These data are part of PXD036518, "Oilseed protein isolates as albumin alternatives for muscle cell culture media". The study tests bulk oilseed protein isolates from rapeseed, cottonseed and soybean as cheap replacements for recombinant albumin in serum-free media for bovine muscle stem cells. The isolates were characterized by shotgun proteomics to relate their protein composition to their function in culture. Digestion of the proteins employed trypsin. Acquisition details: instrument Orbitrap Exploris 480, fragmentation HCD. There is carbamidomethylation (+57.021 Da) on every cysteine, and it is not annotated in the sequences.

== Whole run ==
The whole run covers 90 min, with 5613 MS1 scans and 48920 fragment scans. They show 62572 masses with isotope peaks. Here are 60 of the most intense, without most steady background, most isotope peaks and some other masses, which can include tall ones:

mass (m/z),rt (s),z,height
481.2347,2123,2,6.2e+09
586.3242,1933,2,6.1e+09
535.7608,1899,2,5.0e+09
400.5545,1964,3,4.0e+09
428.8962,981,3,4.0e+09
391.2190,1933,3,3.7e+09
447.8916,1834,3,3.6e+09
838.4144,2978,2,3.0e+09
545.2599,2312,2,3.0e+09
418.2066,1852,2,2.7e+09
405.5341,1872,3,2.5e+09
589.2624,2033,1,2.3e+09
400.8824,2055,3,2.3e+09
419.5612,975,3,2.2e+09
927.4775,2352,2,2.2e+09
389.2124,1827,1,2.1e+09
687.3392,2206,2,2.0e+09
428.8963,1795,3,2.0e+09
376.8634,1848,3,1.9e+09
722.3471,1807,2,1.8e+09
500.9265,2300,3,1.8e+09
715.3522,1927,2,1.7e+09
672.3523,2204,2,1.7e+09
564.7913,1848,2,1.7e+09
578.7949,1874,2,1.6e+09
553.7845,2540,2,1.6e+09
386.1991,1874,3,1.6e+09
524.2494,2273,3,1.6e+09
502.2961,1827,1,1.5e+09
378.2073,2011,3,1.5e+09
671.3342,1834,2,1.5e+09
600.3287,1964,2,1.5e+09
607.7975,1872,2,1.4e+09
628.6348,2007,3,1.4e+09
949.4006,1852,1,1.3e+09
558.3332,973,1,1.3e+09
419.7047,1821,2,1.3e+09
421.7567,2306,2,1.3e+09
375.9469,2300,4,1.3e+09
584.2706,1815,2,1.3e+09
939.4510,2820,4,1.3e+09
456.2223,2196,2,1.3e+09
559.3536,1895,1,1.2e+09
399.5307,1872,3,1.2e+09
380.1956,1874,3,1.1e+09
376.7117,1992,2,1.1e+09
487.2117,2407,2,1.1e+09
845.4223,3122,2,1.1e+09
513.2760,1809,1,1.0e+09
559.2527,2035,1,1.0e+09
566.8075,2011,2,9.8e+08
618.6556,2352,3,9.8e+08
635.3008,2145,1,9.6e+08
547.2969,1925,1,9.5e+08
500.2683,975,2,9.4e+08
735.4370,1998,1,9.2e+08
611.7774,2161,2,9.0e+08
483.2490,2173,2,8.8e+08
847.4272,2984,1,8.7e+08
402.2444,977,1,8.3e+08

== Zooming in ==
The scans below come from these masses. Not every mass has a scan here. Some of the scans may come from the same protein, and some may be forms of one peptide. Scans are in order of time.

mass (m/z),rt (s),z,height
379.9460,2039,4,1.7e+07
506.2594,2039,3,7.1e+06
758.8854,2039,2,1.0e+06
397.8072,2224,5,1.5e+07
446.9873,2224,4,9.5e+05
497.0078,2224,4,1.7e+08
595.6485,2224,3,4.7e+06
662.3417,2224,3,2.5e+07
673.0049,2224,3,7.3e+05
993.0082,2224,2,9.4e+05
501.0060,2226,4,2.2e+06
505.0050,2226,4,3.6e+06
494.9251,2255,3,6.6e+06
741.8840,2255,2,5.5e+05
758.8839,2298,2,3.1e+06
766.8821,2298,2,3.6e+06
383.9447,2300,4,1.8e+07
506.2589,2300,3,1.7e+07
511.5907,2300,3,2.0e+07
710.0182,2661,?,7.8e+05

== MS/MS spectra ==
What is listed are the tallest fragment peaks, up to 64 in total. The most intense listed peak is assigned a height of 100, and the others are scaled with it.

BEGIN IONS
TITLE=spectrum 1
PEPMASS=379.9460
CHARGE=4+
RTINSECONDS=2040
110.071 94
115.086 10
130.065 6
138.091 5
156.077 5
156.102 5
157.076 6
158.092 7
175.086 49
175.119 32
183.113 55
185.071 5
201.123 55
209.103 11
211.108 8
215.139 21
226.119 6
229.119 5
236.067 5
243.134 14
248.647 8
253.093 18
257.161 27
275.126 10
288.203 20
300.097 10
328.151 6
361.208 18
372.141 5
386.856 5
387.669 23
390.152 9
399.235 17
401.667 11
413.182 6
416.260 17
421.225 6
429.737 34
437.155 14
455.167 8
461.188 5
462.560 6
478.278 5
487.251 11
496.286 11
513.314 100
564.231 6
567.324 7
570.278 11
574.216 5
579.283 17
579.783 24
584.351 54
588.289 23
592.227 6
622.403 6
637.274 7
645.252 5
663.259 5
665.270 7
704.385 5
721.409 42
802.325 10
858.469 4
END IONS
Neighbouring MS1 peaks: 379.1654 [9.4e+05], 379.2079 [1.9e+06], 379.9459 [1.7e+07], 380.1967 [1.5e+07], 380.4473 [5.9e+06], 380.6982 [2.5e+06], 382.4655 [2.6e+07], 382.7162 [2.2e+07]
Fragment annotation: 175.12 = y1, 288.20 = y2, 416.26 = y3, 513.31 = y4, 257.16 = y4++, 584.35 = y5, 721.41 = y6, 361.21 = y6++, 858.47 = y7, 429.74 = y7++, 487.25 = y8++, 588.29 = y9++, 243.13 = b2, 158.09 = y1-NH3, 399.24 = y3-NH3, 496.29 = y4-NH3, 248.65 = y4-NH3++, 567.32 = y5-NH3, 704.39 = y6-NH3, 421.23 = y7-NH3++, 579.28 = y9-H2O++, 215.14 = a2, 201.12 = int(EV-CO), 209.10 = int(HA), 211.11 = int(EV-H2O), 226.12 = int(PQ), 229.12 = int(EV), 253.09 = int(DH), 275.13 = int(HH), 390.15 = int(DHH), 455.17 = int(W(ox)DH), 461.19 = int(DHHA), 592.23 = int(W(ox)DHH), 110.07 = Imm-H, 579.78 = y9-H2O++ isotope
Candidate peptides:
1. IEVW(ox)DHHAPQLR | 0.90
Source protein: Cruciferin (CRUA, P11090) (or a close relative)

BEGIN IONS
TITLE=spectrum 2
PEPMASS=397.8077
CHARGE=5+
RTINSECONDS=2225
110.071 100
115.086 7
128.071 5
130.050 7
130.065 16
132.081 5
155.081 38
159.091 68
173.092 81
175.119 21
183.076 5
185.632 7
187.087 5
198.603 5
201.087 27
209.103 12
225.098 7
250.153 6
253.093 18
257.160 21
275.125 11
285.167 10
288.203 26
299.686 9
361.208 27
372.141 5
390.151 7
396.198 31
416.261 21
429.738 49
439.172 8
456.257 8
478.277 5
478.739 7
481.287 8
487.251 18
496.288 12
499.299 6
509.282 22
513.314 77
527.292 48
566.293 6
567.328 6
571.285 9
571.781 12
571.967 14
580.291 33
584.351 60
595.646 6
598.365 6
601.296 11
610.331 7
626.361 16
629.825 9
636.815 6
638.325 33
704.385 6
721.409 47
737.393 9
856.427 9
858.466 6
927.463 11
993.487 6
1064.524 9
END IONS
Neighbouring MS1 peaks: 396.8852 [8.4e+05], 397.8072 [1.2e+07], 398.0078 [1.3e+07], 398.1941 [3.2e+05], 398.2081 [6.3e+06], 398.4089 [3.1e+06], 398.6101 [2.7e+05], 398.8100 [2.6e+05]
Compared with scan 1, the neutral mass is about 468.25 Da heavier. Recurring here: scan 1's y4, y4++, y5, y6, y6++, y7, y7++ and y8++.
Fragment annotation: 175.12 = y1, 288.20 = y2, 416.26 = y3, 513.31 = y4, 257.16 = y4++, 584.35 = y5, 721.41 = y6, 361.21 = y6++, 858.47 = y7, 429.74 = y7++, 487.25 = y8++, 580.29 = y9++, 629.83 = y10++, 571.97 = y14+++, 595.65 = y15+++, 201.09 = b2, 496.29 = y4-NH3, 567.33 = y5-NH3, 704.39 = y6-NH3, 478.74 = y8-NH3++, 571.29 = y9-H2O++, 571.78 = y9-NH3++, 183.08 = b2-H2O, 173.09 = a2, 209.10 = int(HA), 225.10 = int(DH-CO), 253.09 = int(DH), 275.13 = int(HH), 285.17 = int(AGR), 390.15 = int(DHH), 439.17 = int(WDH), 456.26 = int(GRIE), 110.07 = Imm-H, 159.09 = Imm-W
Candidate peptides:
1. AEAGRIEVWDHHAPQLR | 0.99
Source protein: Cruciferin (CRUA, P11090) (or a close relative)

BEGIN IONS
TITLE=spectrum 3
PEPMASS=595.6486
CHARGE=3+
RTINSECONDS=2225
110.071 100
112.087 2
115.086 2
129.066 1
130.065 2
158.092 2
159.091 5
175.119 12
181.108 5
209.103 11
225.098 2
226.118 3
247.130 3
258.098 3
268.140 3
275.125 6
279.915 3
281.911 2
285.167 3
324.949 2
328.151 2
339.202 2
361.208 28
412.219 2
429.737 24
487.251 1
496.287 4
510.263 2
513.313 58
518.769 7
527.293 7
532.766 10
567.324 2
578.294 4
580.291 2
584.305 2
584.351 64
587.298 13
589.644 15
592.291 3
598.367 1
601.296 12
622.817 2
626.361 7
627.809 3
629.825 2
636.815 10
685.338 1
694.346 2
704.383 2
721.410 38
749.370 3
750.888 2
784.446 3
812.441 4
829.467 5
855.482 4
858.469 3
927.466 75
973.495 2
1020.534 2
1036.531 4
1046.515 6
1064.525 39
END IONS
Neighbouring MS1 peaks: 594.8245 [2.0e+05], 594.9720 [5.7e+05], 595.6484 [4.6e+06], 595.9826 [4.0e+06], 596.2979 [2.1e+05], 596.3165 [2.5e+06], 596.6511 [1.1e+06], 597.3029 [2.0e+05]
Against scan 2, the neutral mass is about 200.08 Da lighter. The two peak together, so the shorter may have broken off the longer in the ion source. The peaks in common include scan 2's y5, y6, y6++, y7, y7++, y8++, y9++ and y10++.
Fragment annotation: 175.12 = y1, 513.31 = y4, 584.35 = y5, 721.41 = y6, 361.21 = y6++, 858.47 = y7, 429.74 = y7++, 973.50 = y8, 487.25 = y8++, 580.29 = y9++, 629.83 = y10++, 694.35 = y11++, 750.89 = y12++, 129.07 = b2, 285.17 = b3, 527.29 = b5, 626.36 = b6, 812.44 = b7, 927.47 = b8, 1064.53 = b9, 532.77 = b9++, 601.30 = b10++, 636.82 = b11++, 685.34 = b12++, 749.37 = b13++, 158.09 = y1-NH3, 496.29 = y4-NH3, 567.32 = y5-NH3, 704.38 = y6-NH3, 268.14 = b3-NH3, 510.26 = b5-NH3, 1046.52 = b9-H2O, 592.29 = b10-H2O++, 627.81 = b11-H2O++, 598.37 = a6, 784.45 = a7, 1036.53 = a9, 589.64 = precursor-H2O+++, 181.11 = int(HA-CO), 209.10 = int(HA), 226.12 = int(PQ), 247.13 = int(HH-CO), 275.13 = int(HH), 339.20 = int(PQL), 110.07 = Imm-H, 112.09 = Imm-R-NH3, 159.09 = Imm-W
Candidate peptides:
1. AGRIEVWDHHAPQLR | 0.99
Source protein: Cruciferin (CRUA, P11090) (or a close relative)

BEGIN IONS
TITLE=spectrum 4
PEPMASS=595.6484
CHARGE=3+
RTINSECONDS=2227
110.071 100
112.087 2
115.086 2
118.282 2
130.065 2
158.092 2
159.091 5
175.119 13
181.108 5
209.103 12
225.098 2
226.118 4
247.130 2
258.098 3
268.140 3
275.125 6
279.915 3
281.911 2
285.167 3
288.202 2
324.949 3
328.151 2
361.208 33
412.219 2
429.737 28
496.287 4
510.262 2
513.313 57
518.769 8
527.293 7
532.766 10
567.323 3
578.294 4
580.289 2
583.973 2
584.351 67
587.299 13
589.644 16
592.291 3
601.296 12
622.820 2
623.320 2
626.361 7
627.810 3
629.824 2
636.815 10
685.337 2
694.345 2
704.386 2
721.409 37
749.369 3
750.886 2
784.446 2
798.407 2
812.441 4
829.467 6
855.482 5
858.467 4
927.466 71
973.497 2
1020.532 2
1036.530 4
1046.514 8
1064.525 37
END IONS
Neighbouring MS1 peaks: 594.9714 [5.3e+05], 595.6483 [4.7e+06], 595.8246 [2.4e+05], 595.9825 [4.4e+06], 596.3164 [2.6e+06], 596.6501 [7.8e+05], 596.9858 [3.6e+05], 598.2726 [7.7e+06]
The same precursor as scan 3 and at about the same time. Recurring here: scan 3's y6++, y7, y7++, y8, y9++, y10++, y11++ and y12++.
Fragment annotation: 175.12 = y1, 288.20 = y2, 513.31 = y4, 584.35 = y5, 721.41 = y6, 361.21 = y6++, 858.47 = y7, 429.74 = y7++, 973.50 = y8, 580.29 = y9++, 629.82 = y10++, 694.35 = y11++, 750.89 = y12++, 285.17 = b3, 527.29 = b5, 626.36 = b6, 812.44 = b7, 927.47 = b8, 1064.53 = b9, 532.77 = b9++, 601.30 = b10++, 636.82 = b11++, 685.34 = b12++, 749.37 = b13++, 158.09 = y1-NH3, 496.29 = y4-NH3, 567.32 = y5-NH3, 704.39 = y6-NH3, 268.14 = b3-NH3, 510.26 = b5-NH3, 1046.51 = b9-H2O, 592.29 = b10-H2O++, 627.81 = b11-H2O++, 784.45 = a7, 1036.53 = a9, 589.64 = precursor-H2O+++, 181.11 = int(HA-CO), 209.10 = int(HA), 226.12 = int(PQ), 247.13 = int(HH-CO), 275.13 = int(HH), 110.07 = Imm-H, 112.09 = Imm-R-NH3, 159.09 = Imm-W
Candidate peptides:
1. AGRIEVWDHHAPQLR | 0.99
Source protein: Cruciferin (CRUA, P11090) (or a close relative)

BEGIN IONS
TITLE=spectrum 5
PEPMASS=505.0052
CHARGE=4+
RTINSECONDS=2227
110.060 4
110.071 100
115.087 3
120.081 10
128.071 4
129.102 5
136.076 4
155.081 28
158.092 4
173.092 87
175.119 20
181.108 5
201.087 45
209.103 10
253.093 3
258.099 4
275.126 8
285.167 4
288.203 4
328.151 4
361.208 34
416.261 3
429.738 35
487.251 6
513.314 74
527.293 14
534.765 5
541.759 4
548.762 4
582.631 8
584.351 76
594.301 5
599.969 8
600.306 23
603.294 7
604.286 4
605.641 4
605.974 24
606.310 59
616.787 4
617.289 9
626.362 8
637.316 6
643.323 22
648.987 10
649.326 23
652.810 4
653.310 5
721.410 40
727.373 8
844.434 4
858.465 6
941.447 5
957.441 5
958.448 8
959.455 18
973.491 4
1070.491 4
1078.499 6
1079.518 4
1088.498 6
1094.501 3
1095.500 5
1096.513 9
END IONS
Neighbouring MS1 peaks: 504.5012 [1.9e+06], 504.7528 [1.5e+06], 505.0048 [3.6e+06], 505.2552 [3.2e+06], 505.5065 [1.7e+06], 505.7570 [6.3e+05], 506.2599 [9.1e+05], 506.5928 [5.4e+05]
Against scan 2, this peptide measures about 31.99 Da heavier. Recurring here: scan 2's y3, y4, y5, y6, y6++, y7, y7++ and y8++. Moved by the same mass, divided by the ion's charge: scan 2's y14+++ to 582.63, y15+++ to 606.31.
Fragment annotation: 175.12 = y1, 288.20 = y2, 416.26 = y3, 513.31 = y4, 584.35 = y5, 721.41 = y6, 361.21 = y6++, 858.47 = y7, 429.74 = y7++, 973.49 = y8, 487.25 = y8++, 582.63 = y14+++, 606.31 = y15+++, 649.33 = y16+++, 201.09 = b2, 727.37 = b7, 158.09 = y1-NH3, 173.09 = a2, 181.11 = int(HA-CO), 209.10 = int(HA), 253.09 = int(DH), 275.13 = int(HH), 285.17 = int(AGR), 110.07 = Imm-H
Candidate peptides:
1. AEAGRIEVW(diox)DHHAPQLR | 0.85
Source protein: Cruciferin (CRUA, P11090) (or a close relative)

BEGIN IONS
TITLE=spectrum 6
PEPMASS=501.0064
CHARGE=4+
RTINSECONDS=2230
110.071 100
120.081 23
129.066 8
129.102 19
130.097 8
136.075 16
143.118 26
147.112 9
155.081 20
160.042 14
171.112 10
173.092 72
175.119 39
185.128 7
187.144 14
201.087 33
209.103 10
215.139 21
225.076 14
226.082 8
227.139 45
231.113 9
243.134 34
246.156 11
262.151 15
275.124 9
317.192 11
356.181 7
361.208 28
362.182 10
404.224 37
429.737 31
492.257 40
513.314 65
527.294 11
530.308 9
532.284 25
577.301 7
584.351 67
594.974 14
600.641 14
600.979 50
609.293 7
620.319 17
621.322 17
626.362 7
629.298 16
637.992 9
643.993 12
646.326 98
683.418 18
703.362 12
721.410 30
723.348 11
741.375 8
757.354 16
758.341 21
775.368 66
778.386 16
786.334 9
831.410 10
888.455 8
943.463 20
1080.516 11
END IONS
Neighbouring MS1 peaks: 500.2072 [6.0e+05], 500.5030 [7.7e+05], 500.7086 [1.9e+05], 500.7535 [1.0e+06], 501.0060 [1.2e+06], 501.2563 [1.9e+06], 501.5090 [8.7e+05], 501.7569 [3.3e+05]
Against scan 2, the neutral mass is about 15.99 Da heavier. Recurring here: that scan's b2, y1, y4, y5, y6, y6++ and y7++. Shifted by that mass, divided by the ion's charge: that scan's y14+++ to 577.30, y15+++ to 600.98.
Fragment annotation: 175.12 = y1, 513.31 = y4, 584.35 = y5, 721.41 = y6, 361.21 = y6++, 429.74 = y7++, 577.30 = y14+++, 600.98 = y15+++, 643.99 = y16+++, 201.09 = b2, 173.09 = a2, 110.07 = Imm-H
Candidate peptides:
1. AEAGRIEVW(ox)DHHAPQLR | 0.65
Source protein: Cruciferin (CRUA, P11090) (or a close relative), if the peptide is right

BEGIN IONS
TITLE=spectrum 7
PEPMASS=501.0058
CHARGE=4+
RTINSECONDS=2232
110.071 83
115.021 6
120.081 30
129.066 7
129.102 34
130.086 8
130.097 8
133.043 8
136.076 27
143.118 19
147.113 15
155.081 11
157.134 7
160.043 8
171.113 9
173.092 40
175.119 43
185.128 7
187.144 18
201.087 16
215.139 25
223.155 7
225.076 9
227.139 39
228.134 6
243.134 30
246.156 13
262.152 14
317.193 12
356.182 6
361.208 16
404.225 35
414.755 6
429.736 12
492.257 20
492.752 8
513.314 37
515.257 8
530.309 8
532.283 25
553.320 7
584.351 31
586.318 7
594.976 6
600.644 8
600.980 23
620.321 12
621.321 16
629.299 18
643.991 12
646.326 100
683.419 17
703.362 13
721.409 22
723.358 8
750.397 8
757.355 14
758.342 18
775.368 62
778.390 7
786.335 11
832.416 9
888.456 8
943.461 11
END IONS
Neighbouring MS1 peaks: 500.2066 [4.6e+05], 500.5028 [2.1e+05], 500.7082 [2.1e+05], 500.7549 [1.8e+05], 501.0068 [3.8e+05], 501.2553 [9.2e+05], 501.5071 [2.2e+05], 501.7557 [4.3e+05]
Fragment annotation: 175.12 = y1, 513.31 = y4, 584.35 = y5, 721.41 = y6, 361.21 = y6++, 429.74 = y7++, 600.98 = y15+++, 643.99 = y16+++, 201.09 = b2, 173.09 = a2, 110.07 = Imm-H
Candidate peptides:
1. AEAGRIEVW(ox)DHHAPQLR | 0.35
Source protein: Cruciferin (CRUA, P11090) (or a close relative), if the peptide is right

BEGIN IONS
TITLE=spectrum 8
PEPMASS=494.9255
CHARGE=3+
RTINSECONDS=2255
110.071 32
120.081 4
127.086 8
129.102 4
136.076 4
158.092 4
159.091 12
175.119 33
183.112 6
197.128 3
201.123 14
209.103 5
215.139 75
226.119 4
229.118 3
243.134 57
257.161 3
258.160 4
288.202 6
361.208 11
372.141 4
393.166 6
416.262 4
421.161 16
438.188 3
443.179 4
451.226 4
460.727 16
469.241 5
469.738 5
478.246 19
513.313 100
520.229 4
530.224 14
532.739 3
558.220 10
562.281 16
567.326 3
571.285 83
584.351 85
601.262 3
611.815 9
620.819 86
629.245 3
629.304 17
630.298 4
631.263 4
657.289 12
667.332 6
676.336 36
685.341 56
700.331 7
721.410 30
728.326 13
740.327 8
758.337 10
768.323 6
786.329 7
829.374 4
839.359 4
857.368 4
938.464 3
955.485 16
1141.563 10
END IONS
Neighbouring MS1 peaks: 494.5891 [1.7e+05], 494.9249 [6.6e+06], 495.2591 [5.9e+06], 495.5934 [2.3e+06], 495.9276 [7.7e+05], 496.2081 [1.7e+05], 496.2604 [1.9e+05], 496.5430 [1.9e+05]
Against scan 1, the neutral mass is about 34.00 Da lighter. Shared peaks include scan 1's y1, y2, y3, y4, y4++, y5, y6 and y6++. Shifted by that mass, divided by the ion's charge: that scan's y9++ to 571.29.
Fragment annotation: 175.12 = y1, 288.20 = y2, 416.26 = y3, 513.31 = y4, 257.16 = y4++, 584.35 = y5, 721.41 = y6, 361.21 = y6++, 955.49 = y8, 478.25 = y8++, 1141.56 = y9, 571.29 = y9++, 620.82 = y10++, 685.34 = y11++, 243.13 = b2, 158.09 = y1-NH3, 567.33 = y5-NH3, 938.46 = y8-NH3, 469.24 = y8-H2O++, 562.28 = y9-H2O++, 611.82 = y10-H2O++, 676.34 = y11-H2O++, 215.14 = a2, 201.12 = int(EV-CO), 209.10 = int(HA), 226.12 = int(PQ), 229.12 = int(EV), 372.14 = int(D(-h2o)HH), 421.16 = int(WD(-h2o)H), 443.18 = int(D(-h2o)HHA), 520.23 = int(VWD(-h2o)H), 558.22 = int(WD(-h2o)HH), 110.07 = Imm-H, 159.09 = Imm-W, 469.74 = y8-H2O++ isotope
Candidate peptides:
1. IEVWD(-h2o)HHAPQLR | 0.90
Source protein: Cruciferin (CRUA, P11090) (or a close relative)

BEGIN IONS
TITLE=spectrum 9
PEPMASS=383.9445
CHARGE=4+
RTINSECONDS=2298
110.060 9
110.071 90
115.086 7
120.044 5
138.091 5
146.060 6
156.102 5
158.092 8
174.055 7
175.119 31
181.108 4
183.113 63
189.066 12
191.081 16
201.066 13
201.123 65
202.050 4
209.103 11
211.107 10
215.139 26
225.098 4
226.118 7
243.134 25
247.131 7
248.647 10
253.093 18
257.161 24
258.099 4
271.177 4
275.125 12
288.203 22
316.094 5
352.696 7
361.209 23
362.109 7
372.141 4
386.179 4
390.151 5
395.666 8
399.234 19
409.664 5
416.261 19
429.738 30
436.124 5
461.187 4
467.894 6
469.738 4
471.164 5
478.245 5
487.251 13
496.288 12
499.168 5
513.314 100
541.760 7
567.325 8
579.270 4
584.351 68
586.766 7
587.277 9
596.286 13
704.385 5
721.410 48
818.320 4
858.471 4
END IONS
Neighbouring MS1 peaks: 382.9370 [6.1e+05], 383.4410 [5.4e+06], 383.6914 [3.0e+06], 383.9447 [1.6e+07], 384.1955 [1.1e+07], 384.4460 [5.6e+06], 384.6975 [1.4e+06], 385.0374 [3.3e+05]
Against scan 5, the neutral mass is about 484.24 Da lighter. Shared peaks include scan 5's y3, y4, y5, y6, y6++, y7, y7++ and y8++. Shifted by that mass: scan 5's b7 to 243.13 (b2 here).
Fragment annotation: 175.12 = y1, 288.20 = y2, 416.26 = y3, 513.31 = y4, 257.16 = y4++, 584.35 = y5, 721.41 = y6, 361.21 = y6++, 858.47 = y7, 429.74 = y7++, 487.25 = y8++, 596.29 = y9++, 243.13 = b2, 158.09 = y1-NH3, 271.18 = y2-NH3, 399.23 = y3-NH3, 496.29 = y4-NH3, 248.65 = y4-NH3++, 567.33 = y5-NH3, 704.39 = y6-NH3, 352.70 = y6-NH3++, 478.25 = y8-H2O++, 587.28 = y9-H2O++, 215.14 = a2, 181.11 = int(HA-CO), 209.10 = int(HA), 225.10 = int(DH-CO), 226.12 = int(PQ), 247.13 = int(HH-CO), 253.09 = int(DH), 275.13 = int(HH), 390.15 = int(DHH), 461.19 = int(DHHA), 471.16 = int(W(diox)DH), 110.07 = Imm-H
Candidate peptides:
1. IEVW(diox)DHHAPQLR | 0.90
Source protein: Cruciferin (CRUA, P11090) (or a close relative)

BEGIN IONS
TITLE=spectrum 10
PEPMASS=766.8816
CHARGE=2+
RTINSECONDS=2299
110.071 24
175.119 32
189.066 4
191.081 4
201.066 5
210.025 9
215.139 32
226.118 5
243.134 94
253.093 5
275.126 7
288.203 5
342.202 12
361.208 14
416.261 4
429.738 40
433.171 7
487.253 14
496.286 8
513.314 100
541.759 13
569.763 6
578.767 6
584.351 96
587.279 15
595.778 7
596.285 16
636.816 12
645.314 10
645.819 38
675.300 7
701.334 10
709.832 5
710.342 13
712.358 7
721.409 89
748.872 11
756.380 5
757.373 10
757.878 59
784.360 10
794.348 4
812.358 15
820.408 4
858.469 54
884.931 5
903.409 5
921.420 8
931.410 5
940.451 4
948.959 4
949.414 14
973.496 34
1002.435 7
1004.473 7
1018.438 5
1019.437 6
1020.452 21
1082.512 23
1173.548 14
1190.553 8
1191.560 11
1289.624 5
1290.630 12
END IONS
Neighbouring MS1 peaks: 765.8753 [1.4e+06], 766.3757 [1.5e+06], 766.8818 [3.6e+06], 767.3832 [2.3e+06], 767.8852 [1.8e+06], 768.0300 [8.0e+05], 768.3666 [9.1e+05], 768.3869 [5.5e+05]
The same neutral mass as scan 9, at another charge and at about the same time. Shared peaks include that scan's y4, y5, y6, y6++, y7, y7++, y8++ and y9++.
Fragment annotation: 175.12 = y1, 288.20 = y2, 416.26 = y3, 513.31 = y4, 584.35 = y5, 721.41 = y6, 361.21 = y6++, 858.47 = y7, 429.74 = y7++, 973.50 = y8, 487.25 = y8++, 1191.56 = y9, 596.29 = y9++, 1290.63 = y10, 645.82 = y10++, 710.34 = y11++, 243.13 = b2, 342.20 = b3, 675.30 = b5, 812.36 = b6, 949.41 = b7, 1020.45 = b8, 496.29 = y4-NH3, 1173.55 = y9-H2O, 587.28 = y9-H2O++, 636.82 = y10-H2O++, 701.33 = y11-H2O++, 794.35 = b6-H2O, 931.41 = b7-H2O, 1002.44 = b8-H2O, 215.14 = a2, 784.36 = a6, 921.42 = a7, 757.88 = precursor-H2O++, 226.12 = int(PQ), 253.09 = int(DH), 275.13 = int(HH), 433.17 = int(VW(diox)D), 110.07 = Imm-H
Candidate peptides:
1. IEVW(diox)DHHAPQLR | 0.90
Source protein: Cruciferin (CRUA, P11090) (or a close relative)

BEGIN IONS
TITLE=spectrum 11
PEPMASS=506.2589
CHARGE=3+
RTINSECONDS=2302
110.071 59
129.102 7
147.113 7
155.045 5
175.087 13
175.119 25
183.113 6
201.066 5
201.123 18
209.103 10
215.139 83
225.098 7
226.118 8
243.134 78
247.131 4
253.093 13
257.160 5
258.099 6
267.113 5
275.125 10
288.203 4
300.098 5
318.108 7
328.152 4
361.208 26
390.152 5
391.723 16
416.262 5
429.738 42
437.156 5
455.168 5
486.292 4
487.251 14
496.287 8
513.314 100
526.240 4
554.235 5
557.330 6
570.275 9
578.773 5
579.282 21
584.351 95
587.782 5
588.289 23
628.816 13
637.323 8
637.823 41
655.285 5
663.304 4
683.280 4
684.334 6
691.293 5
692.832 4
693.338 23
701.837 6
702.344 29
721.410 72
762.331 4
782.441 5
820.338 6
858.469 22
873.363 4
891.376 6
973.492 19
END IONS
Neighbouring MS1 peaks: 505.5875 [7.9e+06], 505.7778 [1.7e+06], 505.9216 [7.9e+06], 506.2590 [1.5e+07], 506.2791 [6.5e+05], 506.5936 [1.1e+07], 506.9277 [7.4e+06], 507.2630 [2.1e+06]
Same neutral mass as scan 1, at another charge, but 4 min later. The peaks in common include that scan's y4++, y5, y6, y6++, y7, y7++, y8++ and y9++.
Fragment annotation: 175.12 = y1, 288.20 = y2, 416.26 = y3, 513.31 = y4, 257.16 = y4++, 584.35 = y5, 721.41 = y6, 361.21 = y6++, 858.47 = y7, 429.74 = y7++, 973.49 = y8, 487.25 = y8++, 588.29 = y9++, 637.82 = y10++, 702.34 = y11++, 243.13 = b2, 496.29 = y4-NH3, 579.28 = y9-H2O++, 628.82 = y10-H2O++, 693.34 = y11-H2O++, 215.14 = a2, 209.10 = int(HA), 225.10 = int(DH-CO), 226.12 = int(PQ), 247.13 = int(HH-CO), 253.09 = int(DH), 275.13 = int(HH), 318.11 = int(W(ox)D), 390.15 = int(DHH), 455.17 = int(W(ox)DH), 554.24 = int(VW(ox)DH), 110.07 = Imm-H
Candidate peptides:
1. IEVW(ox)DHHAPQLR | 0.90
Source protein: Cruciferin (CRUA, P11090) (or a close relative)

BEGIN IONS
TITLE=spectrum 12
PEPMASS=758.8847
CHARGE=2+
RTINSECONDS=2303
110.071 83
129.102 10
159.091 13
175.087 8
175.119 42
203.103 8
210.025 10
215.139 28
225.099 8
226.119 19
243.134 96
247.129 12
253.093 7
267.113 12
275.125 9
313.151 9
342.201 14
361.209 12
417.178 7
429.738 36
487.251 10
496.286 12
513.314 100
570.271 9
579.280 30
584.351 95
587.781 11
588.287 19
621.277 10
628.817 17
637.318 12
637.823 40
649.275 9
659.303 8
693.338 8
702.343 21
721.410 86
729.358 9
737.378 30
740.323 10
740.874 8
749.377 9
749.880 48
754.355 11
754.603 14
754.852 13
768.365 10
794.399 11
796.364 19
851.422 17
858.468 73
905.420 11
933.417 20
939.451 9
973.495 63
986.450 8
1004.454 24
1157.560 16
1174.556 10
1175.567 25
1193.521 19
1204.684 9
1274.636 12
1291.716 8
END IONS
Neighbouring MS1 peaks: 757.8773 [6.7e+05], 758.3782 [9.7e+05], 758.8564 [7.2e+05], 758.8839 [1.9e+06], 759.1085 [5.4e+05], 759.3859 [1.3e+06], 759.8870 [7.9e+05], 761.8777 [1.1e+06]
Same neutral mass as scan 11, in a different charge state and at about the same time. The peaks in common include scan 11's y6++, y7, y7++, y8, y8++, y9++, y10++ and y11++.
Fragment annotation: 175.12 = y1, 513.31 = y4, 584.35 = y5, 721.41 = y6, 361.21 = y6++, 858.47 = y7, 429.74 = y7++, 973.50 = y8, 487.25 = y8++, 1175.57 = y9, 588.29 = y9++, 1274.64 = y10, 637.82 = y10++, 702.34 = y11++, 243.13 = b2, 342.20 = b3, 659.30 = b5, 796.36 = b6, 933.42 = b7, 1004.45 = b8, 496.29 = y4-NH3, 1157.56 = y9-H2O, 579.28 = y9-H2O++, 628.82 = y10-H2O++, 693.34 = y11-H2O++, 986.45 = b8-H2O, 215.14 = a2, 768.37 = a6, 905.42 = a7, 749.88 = precursor-H2O++, 225.10 = int(DH-CO), 226.12 = int(PQ), 247.13 = int(HH-CO), 253.09 = int(DH), 275.13 = int(HH), 417.18 = int(VW(ox)D), 110.07 = Imm-H, 159.09 = Imm-W
Candidate peptides:
1. IEVW(ox)DHHAPQLR | 0.90
Source protein: Cruciferin (CRUA, P11090) (or a close relative)

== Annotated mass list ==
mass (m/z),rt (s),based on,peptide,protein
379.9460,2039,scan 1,IEVW(ox)DHHAPQLR,CRUA (or a close relative)
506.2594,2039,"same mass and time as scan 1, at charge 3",IEVW(ox)DHHAPQLR,CRUA (or a close relative)
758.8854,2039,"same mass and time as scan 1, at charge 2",IEVW(ox)DHHAPQLR,CRUA (or a close relative)
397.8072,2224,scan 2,AEAGRIEVWDHHAPQLR,CRUA (or a close relative)
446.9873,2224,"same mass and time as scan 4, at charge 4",AGRIEVWDHHAPQLR,CRUA (or a close relative)
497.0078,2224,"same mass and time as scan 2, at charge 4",AEAGRIEVWDHHAPQLR,CRUA (or a close relative)
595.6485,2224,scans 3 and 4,AGRIEVWDHHAPQLR,CRUA (or a close relative)
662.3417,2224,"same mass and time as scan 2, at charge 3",AEAGRIEVWDHHAPQLR,CRUA (or a close relative)
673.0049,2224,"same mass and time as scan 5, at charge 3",AEAGRIEVW(diox)DHHAPQLR,CRUA (or a close relative)
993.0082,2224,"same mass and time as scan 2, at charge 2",AEAGRIEVWDHHAPQLR,CRUA (or a close relative)
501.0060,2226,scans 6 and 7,AEAGRIEVW(ox)DHHAPQLR (uncertain),"CRUA (or a close relative), if the peptide is right"
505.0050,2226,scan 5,AEAGRIEVW(diox)DHHAPQLR,CRUA (or a close relative)
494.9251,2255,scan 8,IEVWD(-h2o)HHAPQLR,CRUA (or a close relative)
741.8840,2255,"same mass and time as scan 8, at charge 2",IEVWD(-h2o)HHAPQLR,CRUA (or a close relative)
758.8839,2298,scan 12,IEVW(ox)DHHAPQLR,CRUA (or a close relative)
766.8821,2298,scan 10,IEVW(diox)DHHAPQLR,CRUA (or a close relative)
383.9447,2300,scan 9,IEVW(diox)DHHAPQLR,CRUA (or a close relative)
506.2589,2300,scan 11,IEVW(ox)DHHAPQLR,CRUA (or a close relative)
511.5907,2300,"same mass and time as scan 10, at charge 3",IEVW(diox)DHHAPQLR,CRUA (or a close relative)
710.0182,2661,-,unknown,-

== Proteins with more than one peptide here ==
- Scans 1, 2, 3, 4, 5, 8, 9, 10, 11 and 12: 3 peptides of Cruciferin (CRUA, P11090). These scans cover residues 46-62 of its 488 residues. Each could also come from a close relative. Scans 6 and 7 may belong here too.